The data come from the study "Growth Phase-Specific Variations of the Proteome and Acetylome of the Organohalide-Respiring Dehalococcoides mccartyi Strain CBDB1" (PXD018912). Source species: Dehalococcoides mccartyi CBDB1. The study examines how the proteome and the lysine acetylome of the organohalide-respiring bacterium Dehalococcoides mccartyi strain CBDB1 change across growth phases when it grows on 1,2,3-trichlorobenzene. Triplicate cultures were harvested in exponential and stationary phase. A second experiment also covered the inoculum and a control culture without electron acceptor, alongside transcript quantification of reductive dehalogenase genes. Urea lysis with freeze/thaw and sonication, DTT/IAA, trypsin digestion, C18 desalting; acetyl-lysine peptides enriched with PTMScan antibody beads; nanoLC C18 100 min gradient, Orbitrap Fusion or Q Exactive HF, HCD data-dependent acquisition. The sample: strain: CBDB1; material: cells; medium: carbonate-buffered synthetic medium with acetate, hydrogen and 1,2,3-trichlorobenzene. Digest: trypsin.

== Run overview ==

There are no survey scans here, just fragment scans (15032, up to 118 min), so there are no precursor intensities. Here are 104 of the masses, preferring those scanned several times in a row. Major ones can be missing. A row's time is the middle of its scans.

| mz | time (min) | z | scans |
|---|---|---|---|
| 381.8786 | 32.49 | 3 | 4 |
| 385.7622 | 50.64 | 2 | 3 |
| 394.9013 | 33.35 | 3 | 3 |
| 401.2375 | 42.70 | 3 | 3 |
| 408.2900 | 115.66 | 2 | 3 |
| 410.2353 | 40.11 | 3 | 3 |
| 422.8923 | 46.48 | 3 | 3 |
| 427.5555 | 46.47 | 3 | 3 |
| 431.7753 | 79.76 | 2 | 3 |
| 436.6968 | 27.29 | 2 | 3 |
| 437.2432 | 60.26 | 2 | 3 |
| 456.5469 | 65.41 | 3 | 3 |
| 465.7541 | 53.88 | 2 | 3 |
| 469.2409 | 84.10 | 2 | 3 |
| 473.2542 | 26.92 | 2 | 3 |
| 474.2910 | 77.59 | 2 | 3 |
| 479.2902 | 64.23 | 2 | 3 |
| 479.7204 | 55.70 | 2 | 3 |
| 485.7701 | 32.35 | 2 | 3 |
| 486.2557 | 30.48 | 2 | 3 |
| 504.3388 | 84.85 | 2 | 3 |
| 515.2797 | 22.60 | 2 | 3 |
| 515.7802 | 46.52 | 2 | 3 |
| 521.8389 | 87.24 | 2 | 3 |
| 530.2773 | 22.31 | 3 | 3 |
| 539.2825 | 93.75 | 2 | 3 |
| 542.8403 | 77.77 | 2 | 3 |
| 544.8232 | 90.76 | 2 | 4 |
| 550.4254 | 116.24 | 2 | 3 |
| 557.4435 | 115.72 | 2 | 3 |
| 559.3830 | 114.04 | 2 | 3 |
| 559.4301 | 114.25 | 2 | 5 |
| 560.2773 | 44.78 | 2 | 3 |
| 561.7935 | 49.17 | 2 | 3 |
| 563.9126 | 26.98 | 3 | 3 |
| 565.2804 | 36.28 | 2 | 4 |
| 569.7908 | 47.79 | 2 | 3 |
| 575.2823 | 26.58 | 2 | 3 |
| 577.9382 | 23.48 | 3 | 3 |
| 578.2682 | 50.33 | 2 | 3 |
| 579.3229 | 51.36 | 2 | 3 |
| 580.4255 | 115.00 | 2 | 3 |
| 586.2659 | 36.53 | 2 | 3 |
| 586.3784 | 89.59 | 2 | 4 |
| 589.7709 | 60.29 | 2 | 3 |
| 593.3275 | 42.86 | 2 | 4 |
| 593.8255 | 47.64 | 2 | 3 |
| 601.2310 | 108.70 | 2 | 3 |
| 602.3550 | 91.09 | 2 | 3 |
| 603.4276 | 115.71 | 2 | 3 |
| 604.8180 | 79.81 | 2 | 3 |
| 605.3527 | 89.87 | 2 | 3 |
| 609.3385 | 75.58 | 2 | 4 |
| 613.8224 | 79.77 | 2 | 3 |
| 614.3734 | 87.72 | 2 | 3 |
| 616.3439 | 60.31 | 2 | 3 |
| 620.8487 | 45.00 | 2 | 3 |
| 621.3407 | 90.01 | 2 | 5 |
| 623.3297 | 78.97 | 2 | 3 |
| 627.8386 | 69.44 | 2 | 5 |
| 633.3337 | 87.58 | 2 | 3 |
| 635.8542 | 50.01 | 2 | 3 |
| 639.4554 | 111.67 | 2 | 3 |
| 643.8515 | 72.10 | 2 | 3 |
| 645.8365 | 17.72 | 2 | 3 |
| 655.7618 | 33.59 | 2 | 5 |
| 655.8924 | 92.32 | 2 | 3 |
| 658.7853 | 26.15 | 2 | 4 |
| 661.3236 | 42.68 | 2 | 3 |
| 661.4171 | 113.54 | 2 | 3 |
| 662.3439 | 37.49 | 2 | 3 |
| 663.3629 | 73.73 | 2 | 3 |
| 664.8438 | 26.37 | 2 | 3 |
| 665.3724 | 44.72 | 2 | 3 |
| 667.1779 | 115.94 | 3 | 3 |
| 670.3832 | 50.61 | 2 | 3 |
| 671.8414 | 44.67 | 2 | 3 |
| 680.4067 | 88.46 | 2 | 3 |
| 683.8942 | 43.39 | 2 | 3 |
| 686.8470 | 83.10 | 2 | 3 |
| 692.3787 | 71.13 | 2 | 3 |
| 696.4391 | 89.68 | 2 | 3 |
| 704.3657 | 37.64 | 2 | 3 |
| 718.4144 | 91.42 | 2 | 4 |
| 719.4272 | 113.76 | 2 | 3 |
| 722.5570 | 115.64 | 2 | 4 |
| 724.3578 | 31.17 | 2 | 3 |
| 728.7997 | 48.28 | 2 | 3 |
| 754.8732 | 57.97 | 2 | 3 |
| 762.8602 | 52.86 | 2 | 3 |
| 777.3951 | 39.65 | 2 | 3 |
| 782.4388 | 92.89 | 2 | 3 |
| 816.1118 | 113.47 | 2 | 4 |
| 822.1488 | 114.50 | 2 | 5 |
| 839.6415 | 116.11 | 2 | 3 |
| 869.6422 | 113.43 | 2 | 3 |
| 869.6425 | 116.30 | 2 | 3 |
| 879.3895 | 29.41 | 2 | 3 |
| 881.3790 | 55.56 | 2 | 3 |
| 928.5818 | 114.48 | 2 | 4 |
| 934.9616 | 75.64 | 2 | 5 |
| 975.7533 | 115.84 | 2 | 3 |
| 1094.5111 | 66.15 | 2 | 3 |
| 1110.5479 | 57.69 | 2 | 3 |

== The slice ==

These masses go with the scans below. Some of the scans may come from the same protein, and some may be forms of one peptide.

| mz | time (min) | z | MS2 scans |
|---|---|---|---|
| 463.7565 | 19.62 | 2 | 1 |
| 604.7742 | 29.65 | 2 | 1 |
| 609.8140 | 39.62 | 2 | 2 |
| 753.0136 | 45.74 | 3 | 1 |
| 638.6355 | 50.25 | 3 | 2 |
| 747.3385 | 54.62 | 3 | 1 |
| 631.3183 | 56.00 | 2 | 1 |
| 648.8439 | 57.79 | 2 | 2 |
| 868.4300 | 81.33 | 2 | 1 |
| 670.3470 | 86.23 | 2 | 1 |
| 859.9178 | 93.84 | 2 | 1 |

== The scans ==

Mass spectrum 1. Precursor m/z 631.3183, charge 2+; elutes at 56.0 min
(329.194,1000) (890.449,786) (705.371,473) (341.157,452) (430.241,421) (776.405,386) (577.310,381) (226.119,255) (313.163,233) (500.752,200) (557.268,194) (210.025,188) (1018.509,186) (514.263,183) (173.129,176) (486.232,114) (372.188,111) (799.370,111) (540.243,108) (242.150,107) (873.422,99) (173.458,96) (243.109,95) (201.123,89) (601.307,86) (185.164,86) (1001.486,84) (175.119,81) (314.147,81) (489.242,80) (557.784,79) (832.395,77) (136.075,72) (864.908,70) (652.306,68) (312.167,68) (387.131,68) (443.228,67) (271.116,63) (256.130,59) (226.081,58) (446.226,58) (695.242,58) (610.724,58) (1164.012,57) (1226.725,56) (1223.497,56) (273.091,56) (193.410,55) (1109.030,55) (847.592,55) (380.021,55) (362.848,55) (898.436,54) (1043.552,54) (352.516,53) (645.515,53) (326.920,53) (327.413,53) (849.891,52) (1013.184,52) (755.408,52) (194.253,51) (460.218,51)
Peaks accounted for: 175.119 [y1] | 329.194 [y3] | 430.241 [y4] | 577.310 [y5] | 705.371 [y6] | 776.405 [y7] | 890.449 [y8] | 1018.509 [y9] | 372.188 [b3] | 486.232 [b4] | 557.268 [b5] | 832.395 [b7] | 312.167 [y3-NH3] | 873.422 [y8-NH3] | 1001.486 [y9-NH3] | 500.752 [y9-H2O++] | 557.784 [y10-NH3++] | 226.119 [b2-H2O] | 540.243 [b5-NH3] | 242.150 [internal-LQ] | 243.109 [internal-QN] | 256.130 [internal-TPG] | 314.147 [internal-QNA]
First choice: [Carbamyl]-SLQNAQFTPGR (high)
Source protein: Hydrogenase, group 3, VhuG subunit (cbdbA596, A0A916KM36)

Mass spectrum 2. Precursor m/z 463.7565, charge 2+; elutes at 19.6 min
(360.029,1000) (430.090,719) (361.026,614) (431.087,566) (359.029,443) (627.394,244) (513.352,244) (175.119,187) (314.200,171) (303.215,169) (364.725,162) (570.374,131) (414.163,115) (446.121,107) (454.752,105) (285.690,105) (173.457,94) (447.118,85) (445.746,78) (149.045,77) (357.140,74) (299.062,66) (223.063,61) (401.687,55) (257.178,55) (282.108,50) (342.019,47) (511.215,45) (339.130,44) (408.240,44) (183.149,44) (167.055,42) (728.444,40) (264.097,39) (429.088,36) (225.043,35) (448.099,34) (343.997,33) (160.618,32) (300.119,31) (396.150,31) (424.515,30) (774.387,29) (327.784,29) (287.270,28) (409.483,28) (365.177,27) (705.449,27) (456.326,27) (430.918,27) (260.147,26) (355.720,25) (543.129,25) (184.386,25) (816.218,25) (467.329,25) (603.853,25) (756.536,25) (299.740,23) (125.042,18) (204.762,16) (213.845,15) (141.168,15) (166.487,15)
Peaks accounted for: 175.119 [y1] | 303.215 [y2] | 513.352 [y4] | 257.178 [y4++] | 570.374 [y5] | 285.690 [y5++] | 627.394 [y6] | 314.200 [y6++] | 728.444 [y7] | 364.725 [y7++] | 408.240 [y8++] | 300.119 [b3] | 357.140 [b4] | 414.163 [b5] | 511.215 [b6] | 355.720 [y7-H2O++] | 282.108 [b3-H2O] | 339.130 [b4-H2O] | 396.150 [b5-H2O] | 454.752 [precursor-H2O++]
First choice: [Gln->pyro-Glu]-QSTGGPIKR (very high)
Source protein: Hydrogenase, group 3, VhuG subunit (cbdbA596, A0A916KM36)

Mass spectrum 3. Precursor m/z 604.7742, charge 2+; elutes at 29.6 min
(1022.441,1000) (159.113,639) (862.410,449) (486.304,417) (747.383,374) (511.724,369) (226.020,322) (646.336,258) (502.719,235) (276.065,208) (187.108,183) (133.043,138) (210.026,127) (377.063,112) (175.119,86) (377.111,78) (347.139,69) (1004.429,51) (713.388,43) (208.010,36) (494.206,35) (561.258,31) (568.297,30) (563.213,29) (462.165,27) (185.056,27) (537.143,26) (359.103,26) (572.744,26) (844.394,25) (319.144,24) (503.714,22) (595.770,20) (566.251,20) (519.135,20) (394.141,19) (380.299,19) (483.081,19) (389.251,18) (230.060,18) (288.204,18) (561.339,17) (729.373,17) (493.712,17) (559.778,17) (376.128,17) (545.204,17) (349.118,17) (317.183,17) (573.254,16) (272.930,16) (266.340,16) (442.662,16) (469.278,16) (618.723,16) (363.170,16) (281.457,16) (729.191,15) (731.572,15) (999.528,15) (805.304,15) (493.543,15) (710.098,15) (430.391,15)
Peaks accounted for: 175.119 [y1] | 288.204 [y2] | 389.251 [y3] | 486.304 [y4] | 646.336 [y5] | 747.383 [y6] | 862.410 [y7] | 1022.441 [y8] | 511.724 [y8++] | 561.258 [y9++] | 187.108 [b2] | 347.139 [b3] | 462.165 [b4] | 563.213 [b5] | 469.278 [y4-NH3] | 729.373 [y6-H2O] | 844.394 [y7-H2O] | 1004.429 [y8-H2O] | 502.719 [y8-H2O++] | 545.204 [b5-H2O] | 159.113 [a2] | 319.144 [a3] | 595.770 [precursor-H2O++] | 276.065 [internal-C[Carbamidomethyl]D] | 359.103 [internal-C[Carbamidomethyl]DT-H2O] | 377.111 [internal-C[Carbamidomethyl]DT] | 537.143 [internal-C[Carbamidomethyl]DTC[Carbamidomethyl]] | 133.043 [imm. C(cam)]
First choice: SVC[Carbamidomethyl]DTC[Carbamidomethyl]PTIR (very high)
Source protein: Hydrogenase, group 3, VhuG subunit (cbdbA596, A0A916KM36)

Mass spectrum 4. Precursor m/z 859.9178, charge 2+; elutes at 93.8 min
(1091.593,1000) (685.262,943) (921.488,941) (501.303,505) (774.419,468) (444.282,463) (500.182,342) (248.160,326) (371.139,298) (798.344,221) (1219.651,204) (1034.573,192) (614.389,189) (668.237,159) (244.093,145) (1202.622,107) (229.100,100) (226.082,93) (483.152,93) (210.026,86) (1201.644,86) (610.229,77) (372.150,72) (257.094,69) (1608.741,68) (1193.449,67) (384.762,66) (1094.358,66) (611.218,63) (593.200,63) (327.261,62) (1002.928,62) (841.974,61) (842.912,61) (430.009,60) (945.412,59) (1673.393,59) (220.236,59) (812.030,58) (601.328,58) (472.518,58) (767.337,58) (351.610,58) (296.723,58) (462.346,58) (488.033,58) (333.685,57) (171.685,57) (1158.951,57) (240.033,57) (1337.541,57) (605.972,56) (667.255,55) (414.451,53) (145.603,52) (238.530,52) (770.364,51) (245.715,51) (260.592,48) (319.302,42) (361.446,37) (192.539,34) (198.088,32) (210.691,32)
Peaks accounted for: 248.160 [y2] | 444.282 [y4] | 501.303 [y5] | 614.389 [y6] | 774.419 [y7] | 921.488 [y8] | 1034.573 [y9] | 1091.593 [y10] | 1219.651 [y11] | 257.094 [b2] | 371.139 [b3] | 500.182 [b4] | 685.262 [b6] | 798.344 [b7] | 945.412 [b8] | 1201.644 [y11-H2O] | 1202.622 [y11-NH3] | 601.328 [y11-H2O++] | 483.152 [b4-NH3] | 610.229 [b5-H2O] | 611.218 [b5-NH3] | 667.255 [b6-H2O] | 668.237 [b6-NH3] | 229.100 [a2] | 226.082 [internal-NE-H2O] | 244.093 [internal-NE] | 372.150 [internal-NEQ]
First choice: C[Pyro-carbamidomethyl]LNEQGLFC[Carbamidomethyl]LGPVTK (moderate)
Source protein: Hydrogenase, group 3, VhuG subunit (cbdbA596, A0A916KM36), if the peptide is right

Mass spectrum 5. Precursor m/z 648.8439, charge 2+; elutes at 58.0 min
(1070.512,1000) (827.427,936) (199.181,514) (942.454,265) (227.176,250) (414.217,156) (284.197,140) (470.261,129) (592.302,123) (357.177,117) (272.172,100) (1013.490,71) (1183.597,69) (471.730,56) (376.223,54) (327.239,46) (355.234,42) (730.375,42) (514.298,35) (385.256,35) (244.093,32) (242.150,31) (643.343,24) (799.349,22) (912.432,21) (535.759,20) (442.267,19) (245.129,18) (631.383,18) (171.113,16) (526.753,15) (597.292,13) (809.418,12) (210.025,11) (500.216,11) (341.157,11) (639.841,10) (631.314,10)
Peaks accounted for: 272.172 [y2] | 385.256 [y3] | 514.298 [y4] | 643.343 [y5] | 730.375 [y6] | 827.427 [y7] | 414.217 [y7++] | 942.454 [y8] | 471.730 [y8++] | 1013.490 [y9] | 1070.512 [y10] | 535.759 [y10++] | 1183.597 [y11] | 592.302 [y11++] | 227.176 [b2] | 284.197 [b3] | 355.234 [b4] | 470.261 [b5] | 912.432 [b9] | 357.177 [y6-NH3++] | 809.418 [y7-H2O] | 526.753 [y10-H2O++] | 199.181 [a2] | 327.239 [a4] | 442.267 [a5] | 639.841 [precursor-H2O++] | 171.113 [internal-LG] | 242.150 [internal-LGA] | 244.093 [internal-GAD]
First choice: ILGADPSEEIPR (very high)
Source protein: Hydrogenase, group 3, VhuG subunit (cbdbA596, A0A916KM36)

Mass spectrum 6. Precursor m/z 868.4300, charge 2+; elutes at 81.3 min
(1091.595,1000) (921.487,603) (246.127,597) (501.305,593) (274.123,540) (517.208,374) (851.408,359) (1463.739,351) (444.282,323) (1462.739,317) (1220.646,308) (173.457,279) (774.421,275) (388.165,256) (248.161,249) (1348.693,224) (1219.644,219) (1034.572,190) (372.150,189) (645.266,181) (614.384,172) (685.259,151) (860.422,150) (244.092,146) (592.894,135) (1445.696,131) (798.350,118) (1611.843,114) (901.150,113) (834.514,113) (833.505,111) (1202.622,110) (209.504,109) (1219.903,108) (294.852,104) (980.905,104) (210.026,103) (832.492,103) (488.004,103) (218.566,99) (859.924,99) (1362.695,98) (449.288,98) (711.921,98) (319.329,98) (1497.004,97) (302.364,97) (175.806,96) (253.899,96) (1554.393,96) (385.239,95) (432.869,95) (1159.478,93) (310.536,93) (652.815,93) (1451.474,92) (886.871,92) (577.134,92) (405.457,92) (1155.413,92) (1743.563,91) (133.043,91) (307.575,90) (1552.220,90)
Peaks accounted for: 248.161 [y2] | 444.282 [y4] | 501.305 [y5] | 614.384 [y6] | 774.421 [y7] | 921.487 [y8] | 1034.572 [y9] | 1091.595 [y10] | 1219.644 [y11] | 1348.693 [y12] | 1462.739 [y13] | 274.123 [b2] | 388.165 [b3] | 517.208 [b4] | 645.266 [b5] | 1202.622 [y11-NH3] | 685.259 [b6-NH3] | 798.350 [b7-NH3] | 133.043 [a1] | 246.127 [a2] | 859.924 [precursor-NH3++] | 244.092 [internal-NE] | 372.150 [internal-NEQ] | 860.422 [precursor-NH3++ 13C] | 1220.646 [y11 13C] | 1463.739 [y13 13C]
First choice: C[Carbamidomethyl]LNEQGLFC[Carbamidomethyl]LGPVTK (very high)
Source protein: Hydrogenase, group 3, VhuG subunit (cbdbA596, A0A916KM36)

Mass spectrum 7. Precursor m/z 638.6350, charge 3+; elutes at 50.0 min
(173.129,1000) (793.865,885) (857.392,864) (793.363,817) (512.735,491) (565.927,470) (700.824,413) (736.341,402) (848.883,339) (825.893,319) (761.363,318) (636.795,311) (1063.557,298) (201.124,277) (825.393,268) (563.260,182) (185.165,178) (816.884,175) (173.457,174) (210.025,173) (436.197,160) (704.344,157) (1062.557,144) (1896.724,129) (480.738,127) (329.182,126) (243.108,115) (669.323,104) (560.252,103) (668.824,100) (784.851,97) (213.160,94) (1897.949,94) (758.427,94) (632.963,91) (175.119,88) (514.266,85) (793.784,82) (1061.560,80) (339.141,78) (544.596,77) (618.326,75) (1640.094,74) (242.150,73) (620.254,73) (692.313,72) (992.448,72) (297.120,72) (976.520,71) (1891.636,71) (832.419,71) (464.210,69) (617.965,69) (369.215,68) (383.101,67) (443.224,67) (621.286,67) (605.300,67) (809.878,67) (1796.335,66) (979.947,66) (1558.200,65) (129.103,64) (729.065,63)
Peaks accounted for: 175.119 [y1] | 436.197 [y3] | 464.210 [y7++] | 512.735 [y8++] | 563.260 [y9++] | 636.795 [y10++] | 700.824 [y11++] | 736.341 [y12++] | 793.363 [y13++] | 857.392 [y14++] | 201.124 [b2] | 329.182 [b3] | 443.224 [b4] | 514.266 [b5] | 480.738 [y8-CH4SO++] | 668.824 [y11-CH4SO++] | 692.313 [y11-NH3++] | 704.344 [y12-CH4SO++] | 761.363 [y13-CH4SO++] | 784.851 [y13-NH3++] | 825.393 [y14-CH4SO++] | 848.883 [y14-NH3++] | 173.129 [a2] | 632.963 [precursor-NH3+++] | 242.150 [internal-LQ] | 243.108 [internal-QN] | 669.323 [y11-CH4SO++ 13C] | 793.865 [y13++ 13C] | 825.893 [y14-CH4SO++ 13C]
First choice: SLQNAQFTPGRYDNM[Oxidation]R (very high)
Source protein: Hydrogenase, group 3, VhuG subunit (cbdbA596, A0A916KM36)

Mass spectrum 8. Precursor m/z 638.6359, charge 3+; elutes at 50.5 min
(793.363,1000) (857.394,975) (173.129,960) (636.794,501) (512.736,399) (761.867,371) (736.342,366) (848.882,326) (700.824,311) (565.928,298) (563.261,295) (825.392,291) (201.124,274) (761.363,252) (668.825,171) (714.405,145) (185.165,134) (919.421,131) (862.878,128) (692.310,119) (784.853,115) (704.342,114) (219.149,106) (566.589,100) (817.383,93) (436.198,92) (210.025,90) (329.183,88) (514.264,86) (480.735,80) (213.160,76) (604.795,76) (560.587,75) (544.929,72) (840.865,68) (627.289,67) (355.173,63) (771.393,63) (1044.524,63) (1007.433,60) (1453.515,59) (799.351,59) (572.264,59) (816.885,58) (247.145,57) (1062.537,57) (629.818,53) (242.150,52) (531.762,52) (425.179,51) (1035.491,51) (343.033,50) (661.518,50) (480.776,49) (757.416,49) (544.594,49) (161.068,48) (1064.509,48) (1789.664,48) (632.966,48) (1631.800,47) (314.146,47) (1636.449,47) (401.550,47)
Same precursor as scan 7. Recurring here: scan 7's y3, y8++, y9++, y10++, y11++, y12++, y13++ and y14++.
Peaks accounted for: 436.198 [y3] | 512.736 [y8++] | 563.261 [y9++] | 636.794 [y10++] | 700.824 [y11++] | 736.342 [y12++] | 793.363 [y13++] | 857.394 [y14++] | 201.124 [b2] | 329.183 [b3] | 514.264 [b5] | 1007.433 [y8-NH3] | 480.735 [y8-CH4SO++] | 604.795 [y10-CH4SO++] | 668.825 [y11-CH4SO++] | 692.310 [y11-NH3++] | 704.342 [y12-CH4SO++] | 761.363 [y13-CH4SO++] | 784.853 [y13-NH3++] | 825.392 [y14-CH4SO++] | 848.882 [y14-NH3++] | 173.129 [a2] | 632.966 [precursor-NH3+++] | 242.150 [internal-LQ] | 314.146 [internal-QNA] | 761.867 [y13-CH4SO++ 13C]
First choice: SLQNAQFTPGRYDNM[Oxidation]R (very high)
Source protein: Hydrogenase, group 3, VhuG subunit (cbdbA596, A0A916KM36)

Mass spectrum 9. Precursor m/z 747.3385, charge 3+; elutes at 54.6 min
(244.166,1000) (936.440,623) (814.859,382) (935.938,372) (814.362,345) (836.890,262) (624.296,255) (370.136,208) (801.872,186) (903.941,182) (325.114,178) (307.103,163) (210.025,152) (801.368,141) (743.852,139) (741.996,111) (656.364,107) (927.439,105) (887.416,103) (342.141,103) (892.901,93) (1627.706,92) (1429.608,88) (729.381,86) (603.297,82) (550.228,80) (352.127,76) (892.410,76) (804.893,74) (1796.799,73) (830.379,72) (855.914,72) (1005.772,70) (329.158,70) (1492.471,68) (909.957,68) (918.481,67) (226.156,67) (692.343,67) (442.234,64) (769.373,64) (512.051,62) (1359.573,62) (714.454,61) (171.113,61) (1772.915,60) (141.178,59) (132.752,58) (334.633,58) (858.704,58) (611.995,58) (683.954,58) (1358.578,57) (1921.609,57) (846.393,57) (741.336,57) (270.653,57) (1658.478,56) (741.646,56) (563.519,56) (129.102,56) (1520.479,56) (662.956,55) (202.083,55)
Peaks accounted for: 244.166 [y2] | 743.852 [y13++] | 801.368 [y14++] | 836.890 [y15++] | 887.416 [y16++] | 935.938 [y17++] | 370.136 [b4] | 129.102 [y1-H2O] | 226.156 [y2-H2O] | 769.373 [y14-CH4SO++] | 804.893 [y15-CH4SO++] | 903.941 [y17-CH4SO++] | 352.127 [b4-H2O] | 550.228 [b6-H2O] | 342.141 [a4] | 741.336 [precursor-H2O+++] | 329.158 [internal-GRD] | 801.872 [y14++ 13C] | 936.440 [y17++ 13C]
First choice: [Gln->pyro-Glu]-QGSNPTADM[Oxidation]M[Oxidation]GSLSYIGRDPK (high)
Source protein: Hydrogenase, group 3, VhuG subunit (cbdbA596, A0A916KM36)

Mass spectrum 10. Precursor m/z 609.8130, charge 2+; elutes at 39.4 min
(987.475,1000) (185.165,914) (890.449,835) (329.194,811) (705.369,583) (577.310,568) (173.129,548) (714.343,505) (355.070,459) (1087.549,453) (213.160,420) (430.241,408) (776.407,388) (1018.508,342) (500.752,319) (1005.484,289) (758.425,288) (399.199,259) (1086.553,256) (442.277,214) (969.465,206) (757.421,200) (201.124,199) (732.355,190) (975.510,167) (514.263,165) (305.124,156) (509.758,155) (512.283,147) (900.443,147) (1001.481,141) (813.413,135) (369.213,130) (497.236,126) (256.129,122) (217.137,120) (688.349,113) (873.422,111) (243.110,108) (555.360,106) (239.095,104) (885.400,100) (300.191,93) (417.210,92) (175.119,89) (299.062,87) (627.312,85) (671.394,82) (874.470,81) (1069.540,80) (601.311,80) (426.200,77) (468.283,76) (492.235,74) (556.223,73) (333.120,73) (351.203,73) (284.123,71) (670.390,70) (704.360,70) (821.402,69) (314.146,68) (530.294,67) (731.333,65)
Against scan 1, the neutral mass is about 43.01 Da lighter. Shared peaks include scan 1's y1, y3, y4, y5, y6, y7 and y9. Moved by the same mass: scan 1's b5 to 514.263.
Peaks accounted for: 175.119 [y1] | 329.194 [y3] | 430.241 [y4] | 577.310 [y5] | 705.369 [y6] | 776.407 [y7] | 1018.508 [y9] | 509.758 [y9++] | 201.124 [b2] | 514.263 [b5] | 688.349 [y6-NH3] | 1001.481 [y9-NH3] | 500.752 [y9-H2O++] | 426.200 [b4-NH3] | 497.236 [b5-NH3] | 173.129 [a2] | 243.110 [internal-QN] | 256.129 [internal-TPG] | 314.146 [internal-QNA]
First choice: SLQNAQFTPGR (very high)
Source protein: Hydrogenase, group 3, VhuG subunit (cbdbA596, A0A916KM36)

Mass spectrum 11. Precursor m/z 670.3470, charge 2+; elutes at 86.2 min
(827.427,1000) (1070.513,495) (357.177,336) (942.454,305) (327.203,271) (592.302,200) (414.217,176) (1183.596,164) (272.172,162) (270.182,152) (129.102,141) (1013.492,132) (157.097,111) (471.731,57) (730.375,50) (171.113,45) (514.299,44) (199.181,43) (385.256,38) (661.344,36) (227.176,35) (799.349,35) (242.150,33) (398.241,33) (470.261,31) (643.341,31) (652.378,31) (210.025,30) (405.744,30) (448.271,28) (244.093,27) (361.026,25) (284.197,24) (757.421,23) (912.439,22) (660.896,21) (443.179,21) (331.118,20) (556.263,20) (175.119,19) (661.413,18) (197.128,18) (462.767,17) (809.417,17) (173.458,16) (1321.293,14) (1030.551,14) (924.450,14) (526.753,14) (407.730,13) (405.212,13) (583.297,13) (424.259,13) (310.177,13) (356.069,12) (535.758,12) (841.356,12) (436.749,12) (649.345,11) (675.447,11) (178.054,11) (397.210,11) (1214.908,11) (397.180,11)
Relative to scan 5, this peptide measures about 43.01 Da heavier. The peaks in common include scan 5's y7++, y8, y8++, y9, y10, y10++, y11 and y11++. Moved by the same mass: that scan's b2 to 270.182, b3 to 327.203, b4 to 398.241.
Peaks accounted for: 175.119 [y1] | 272.172 [y2] | 385.256 [y3] | 514.299 [y4] | 643.341 [y5] | 730.375 [y6] | 827.427 [y7] | 414.217 [y7++] | 942.454 [y8] | 471.731 [y8++] | 1013.492 [y9] | 1070.513 [y10] | 535.758 [y10++] | 1183.596 [y11] | 592.302 [y11++] | 157.097 [b1] | 270.182 [b2] | 327.203 [b3] | 398.241 [b4] | 357.177 [y6-NH3++] | 809.417 [y7-H2O] | 405.212 [y7-H2O++] | 924.450 [y8-H2O] | 526.753 [y10-H2O++] | 583.297 [y11-H2O++] | 129.102 [a1] | 661.344 [precursor-H2O++] | 171.113 [internal-LG] | 242.150 [internal-LGA] | 244.093 [internal-GAD] | 443.179 [internal-PSEE] | 556.263 [internal-PSEEI]
First choice: [Carbamyl]-ILGADPSEEIPR (moderate)
Source protein: Hydrogenase, group 3, VhuG subunit (cbdbA596, A0A916KM36), if the peptide is right

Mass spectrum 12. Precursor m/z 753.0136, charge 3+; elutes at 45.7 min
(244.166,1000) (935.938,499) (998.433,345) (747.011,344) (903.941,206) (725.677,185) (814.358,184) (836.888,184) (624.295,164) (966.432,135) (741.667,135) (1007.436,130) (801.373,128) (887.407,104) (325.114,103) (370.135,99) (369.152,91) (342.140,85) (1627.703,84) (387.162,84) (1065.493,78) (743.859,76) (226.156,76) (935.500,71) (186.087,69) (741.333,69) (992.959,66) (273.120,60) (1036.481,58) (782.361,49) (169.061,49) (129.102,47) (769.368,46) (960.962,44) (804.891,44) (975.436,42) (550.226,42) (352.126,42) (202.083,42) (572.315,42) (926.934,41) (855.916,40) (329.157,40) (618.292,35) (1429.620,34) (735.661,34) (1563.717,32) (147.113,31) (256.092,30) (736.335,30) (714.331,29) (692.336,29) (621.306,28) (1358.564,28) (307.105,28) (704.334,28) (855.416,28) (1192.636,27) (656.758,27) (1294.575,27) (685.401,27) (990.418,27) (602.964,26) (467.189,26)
Against scan 9, this peptide measures about 17.03 Da heavier. Recurring here: scan 9's y2, y13++, y14++, y15++, y16++ and y17++. Moved by the same mass: that scan's b4 to 387.162.
Peaks accounted for: 147.113 [y1] | 244.166 [y2] | 572.315 [y5] | 685.401 [y6] | 935.500 [y8] | 1192.636 [y11] | 743.859 [y13++] | 801.373 [y14++] | 836.888 [y15++] | 887.407 [y16++] | 935.938 [y17++] | 992.959 [y18++] | 1036.481 [y19++] | 186.087 [b2] | 273.120 [b3] | 387.162 [b4] | 1007.436 [b19++] | 129.102 [y1-H2O] | 226.156 [y2-H2O] | 769.368 [y14-CH4SO++] | 804.891 [y15-CH4SO++] | 855.416 [y16-CH4SO++] | 903.941 [y17-CH4SO++] | 926.934 [y17-H2O++] | 960.962 [y18-CH4SO++] | 169.061 [b2-NH3] | 256.092 [b3-NH3] | 369.152 [b4-H2O] | 370.135 [b4-NH3] | 467.189 [b5-NH3] | 998.433 [b19-H2O++] | 747.011 [precursor-H2O+++] | 202.083 [internal-SN] | 329.157 [internal-GRD] | 855.916 [y16-CH4SO++ 13C]
First choice: QGSNPTADM[Oxidation]M[Oxidation]GSLSYIGRDPK (very high)
Source protein: Hydrogenase, group 3, VhuG subunit (cbdbA596, A0A916KM36)

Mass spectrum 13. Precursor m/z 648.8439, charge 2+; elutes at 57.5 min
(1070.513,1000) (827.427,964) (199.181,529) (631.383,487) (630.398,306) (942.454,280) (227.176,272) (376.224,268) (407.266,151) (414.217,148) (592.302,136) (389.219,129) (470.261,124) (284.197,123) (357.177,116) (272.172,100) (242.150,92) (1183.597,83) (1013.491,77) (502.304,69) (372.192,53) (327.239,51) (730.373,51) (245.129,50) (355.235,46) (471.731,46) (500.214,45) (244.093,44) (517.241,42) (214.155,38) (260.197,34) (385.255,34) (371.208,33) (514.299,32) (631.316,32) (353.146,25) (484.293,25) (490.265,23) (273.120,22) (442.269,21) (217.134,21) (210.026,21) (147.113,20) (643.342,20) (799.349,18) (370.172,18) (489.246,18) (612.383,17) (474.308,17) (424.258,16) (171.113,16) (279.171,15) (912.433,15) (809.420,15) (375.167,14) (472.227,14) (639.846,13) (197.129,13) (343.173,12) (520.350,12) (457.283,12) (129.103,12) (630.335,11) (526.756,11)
The same precursor as scan 5. Shared peaks include scan 5's y7, y7++, y8, y8++, y9, y10, y11 and y11++.
Peaks accounted for: 272.172 [y2] | 385.255 [y3] | 514.299 [y4] | 643.342 [y5] | 730.373 [y6] | 827.427 [y7] | 414.217 [y7++] | 942.454 [y8] | 471.731 [y8++] | 1013.491 [y9] | 1070.513 [y10] | 1183.597 [y11] | 592.302 [y11++] | 227.176 [b2] | 284.197 [b3] | 355.235 [b4] | 470.261 [b5] | 912.433 [b9] | 357.177 [y6-NH3++] | 809.420 [y7-H2O] | 526.756 [y10-H2O++] | 199.181 [a2] | 327.239 [a4] | 442.269 [a5] | 171.113 [internal-LG] | 242.150 [internal-LGA] | 244.093 [internal-GAD]
First choice: ILGADPSEEIPR (very high)
Source protein: Hydrogenase, group 3, VhuG subunit (cbdbA596, A0A916KM36)

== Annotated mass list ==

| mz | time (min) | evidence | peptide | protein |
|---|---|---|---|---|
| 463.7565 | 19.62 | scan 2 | [Gln->pyro-Glu]-QSTGGPIKR | cbdbA596 |
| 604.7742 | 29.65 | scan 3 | SVC[Carbamidomethyl]DTC[Carbamidomethyl]PTIR | cbdbA596 |
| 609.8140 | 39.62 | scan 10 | SLQNAQFTPGR | cbdbA596 |
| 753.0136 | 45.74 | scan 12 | QGSNPTADM[Oxidation]M[Oxidation]GSLSYIGRDPK | cbdbA596 |
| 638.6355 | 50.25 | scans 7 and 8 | SLQNAQFTPGRYDNM[Oxidation]R | cbdbA596 |
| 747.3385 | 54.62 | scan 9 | [Gln->pyro-Glu]-QGSNPTADM[Oxidation]M[Oxidation]GSLSYIGRDPK | cbdbA596 |
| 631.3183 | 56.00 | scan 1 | [Carbamyl]-SLQNAQFTPGR | cbdbA596 |
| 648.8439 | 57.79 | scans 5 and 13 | ILGADPSEEIPR | cbdbA596 |
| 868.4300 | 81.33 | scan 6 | C[Carbamidomethyl]LNEQGLFC[Carbamidomethyl]LGPVTK | cbdbA596 |
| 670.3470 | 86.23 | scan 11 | [Carbamyl]-ILGADPSEEIPR (uncertain) | cbdbA596, if the peptide is right |
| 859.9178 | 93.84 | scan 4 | C[Pyro-carbamidomethyl]LNEQGLFC[Carbamidomethyl]LGPVTK (uncertain) | cbdbA596, if the peptide is right |

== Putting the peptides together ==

- Scans 1, 2, 3, 5, 6, 7, 8, 9, 10, 12 and 13: 7 peptides of Hydrogenase, group 3, VhuG subunit (cbdbA596, A0A916KM36). These scans cover residues 184-193, 196-235, 241-252 and 269-289 of its 312 residues. Scans 4 and 11 may belong here too.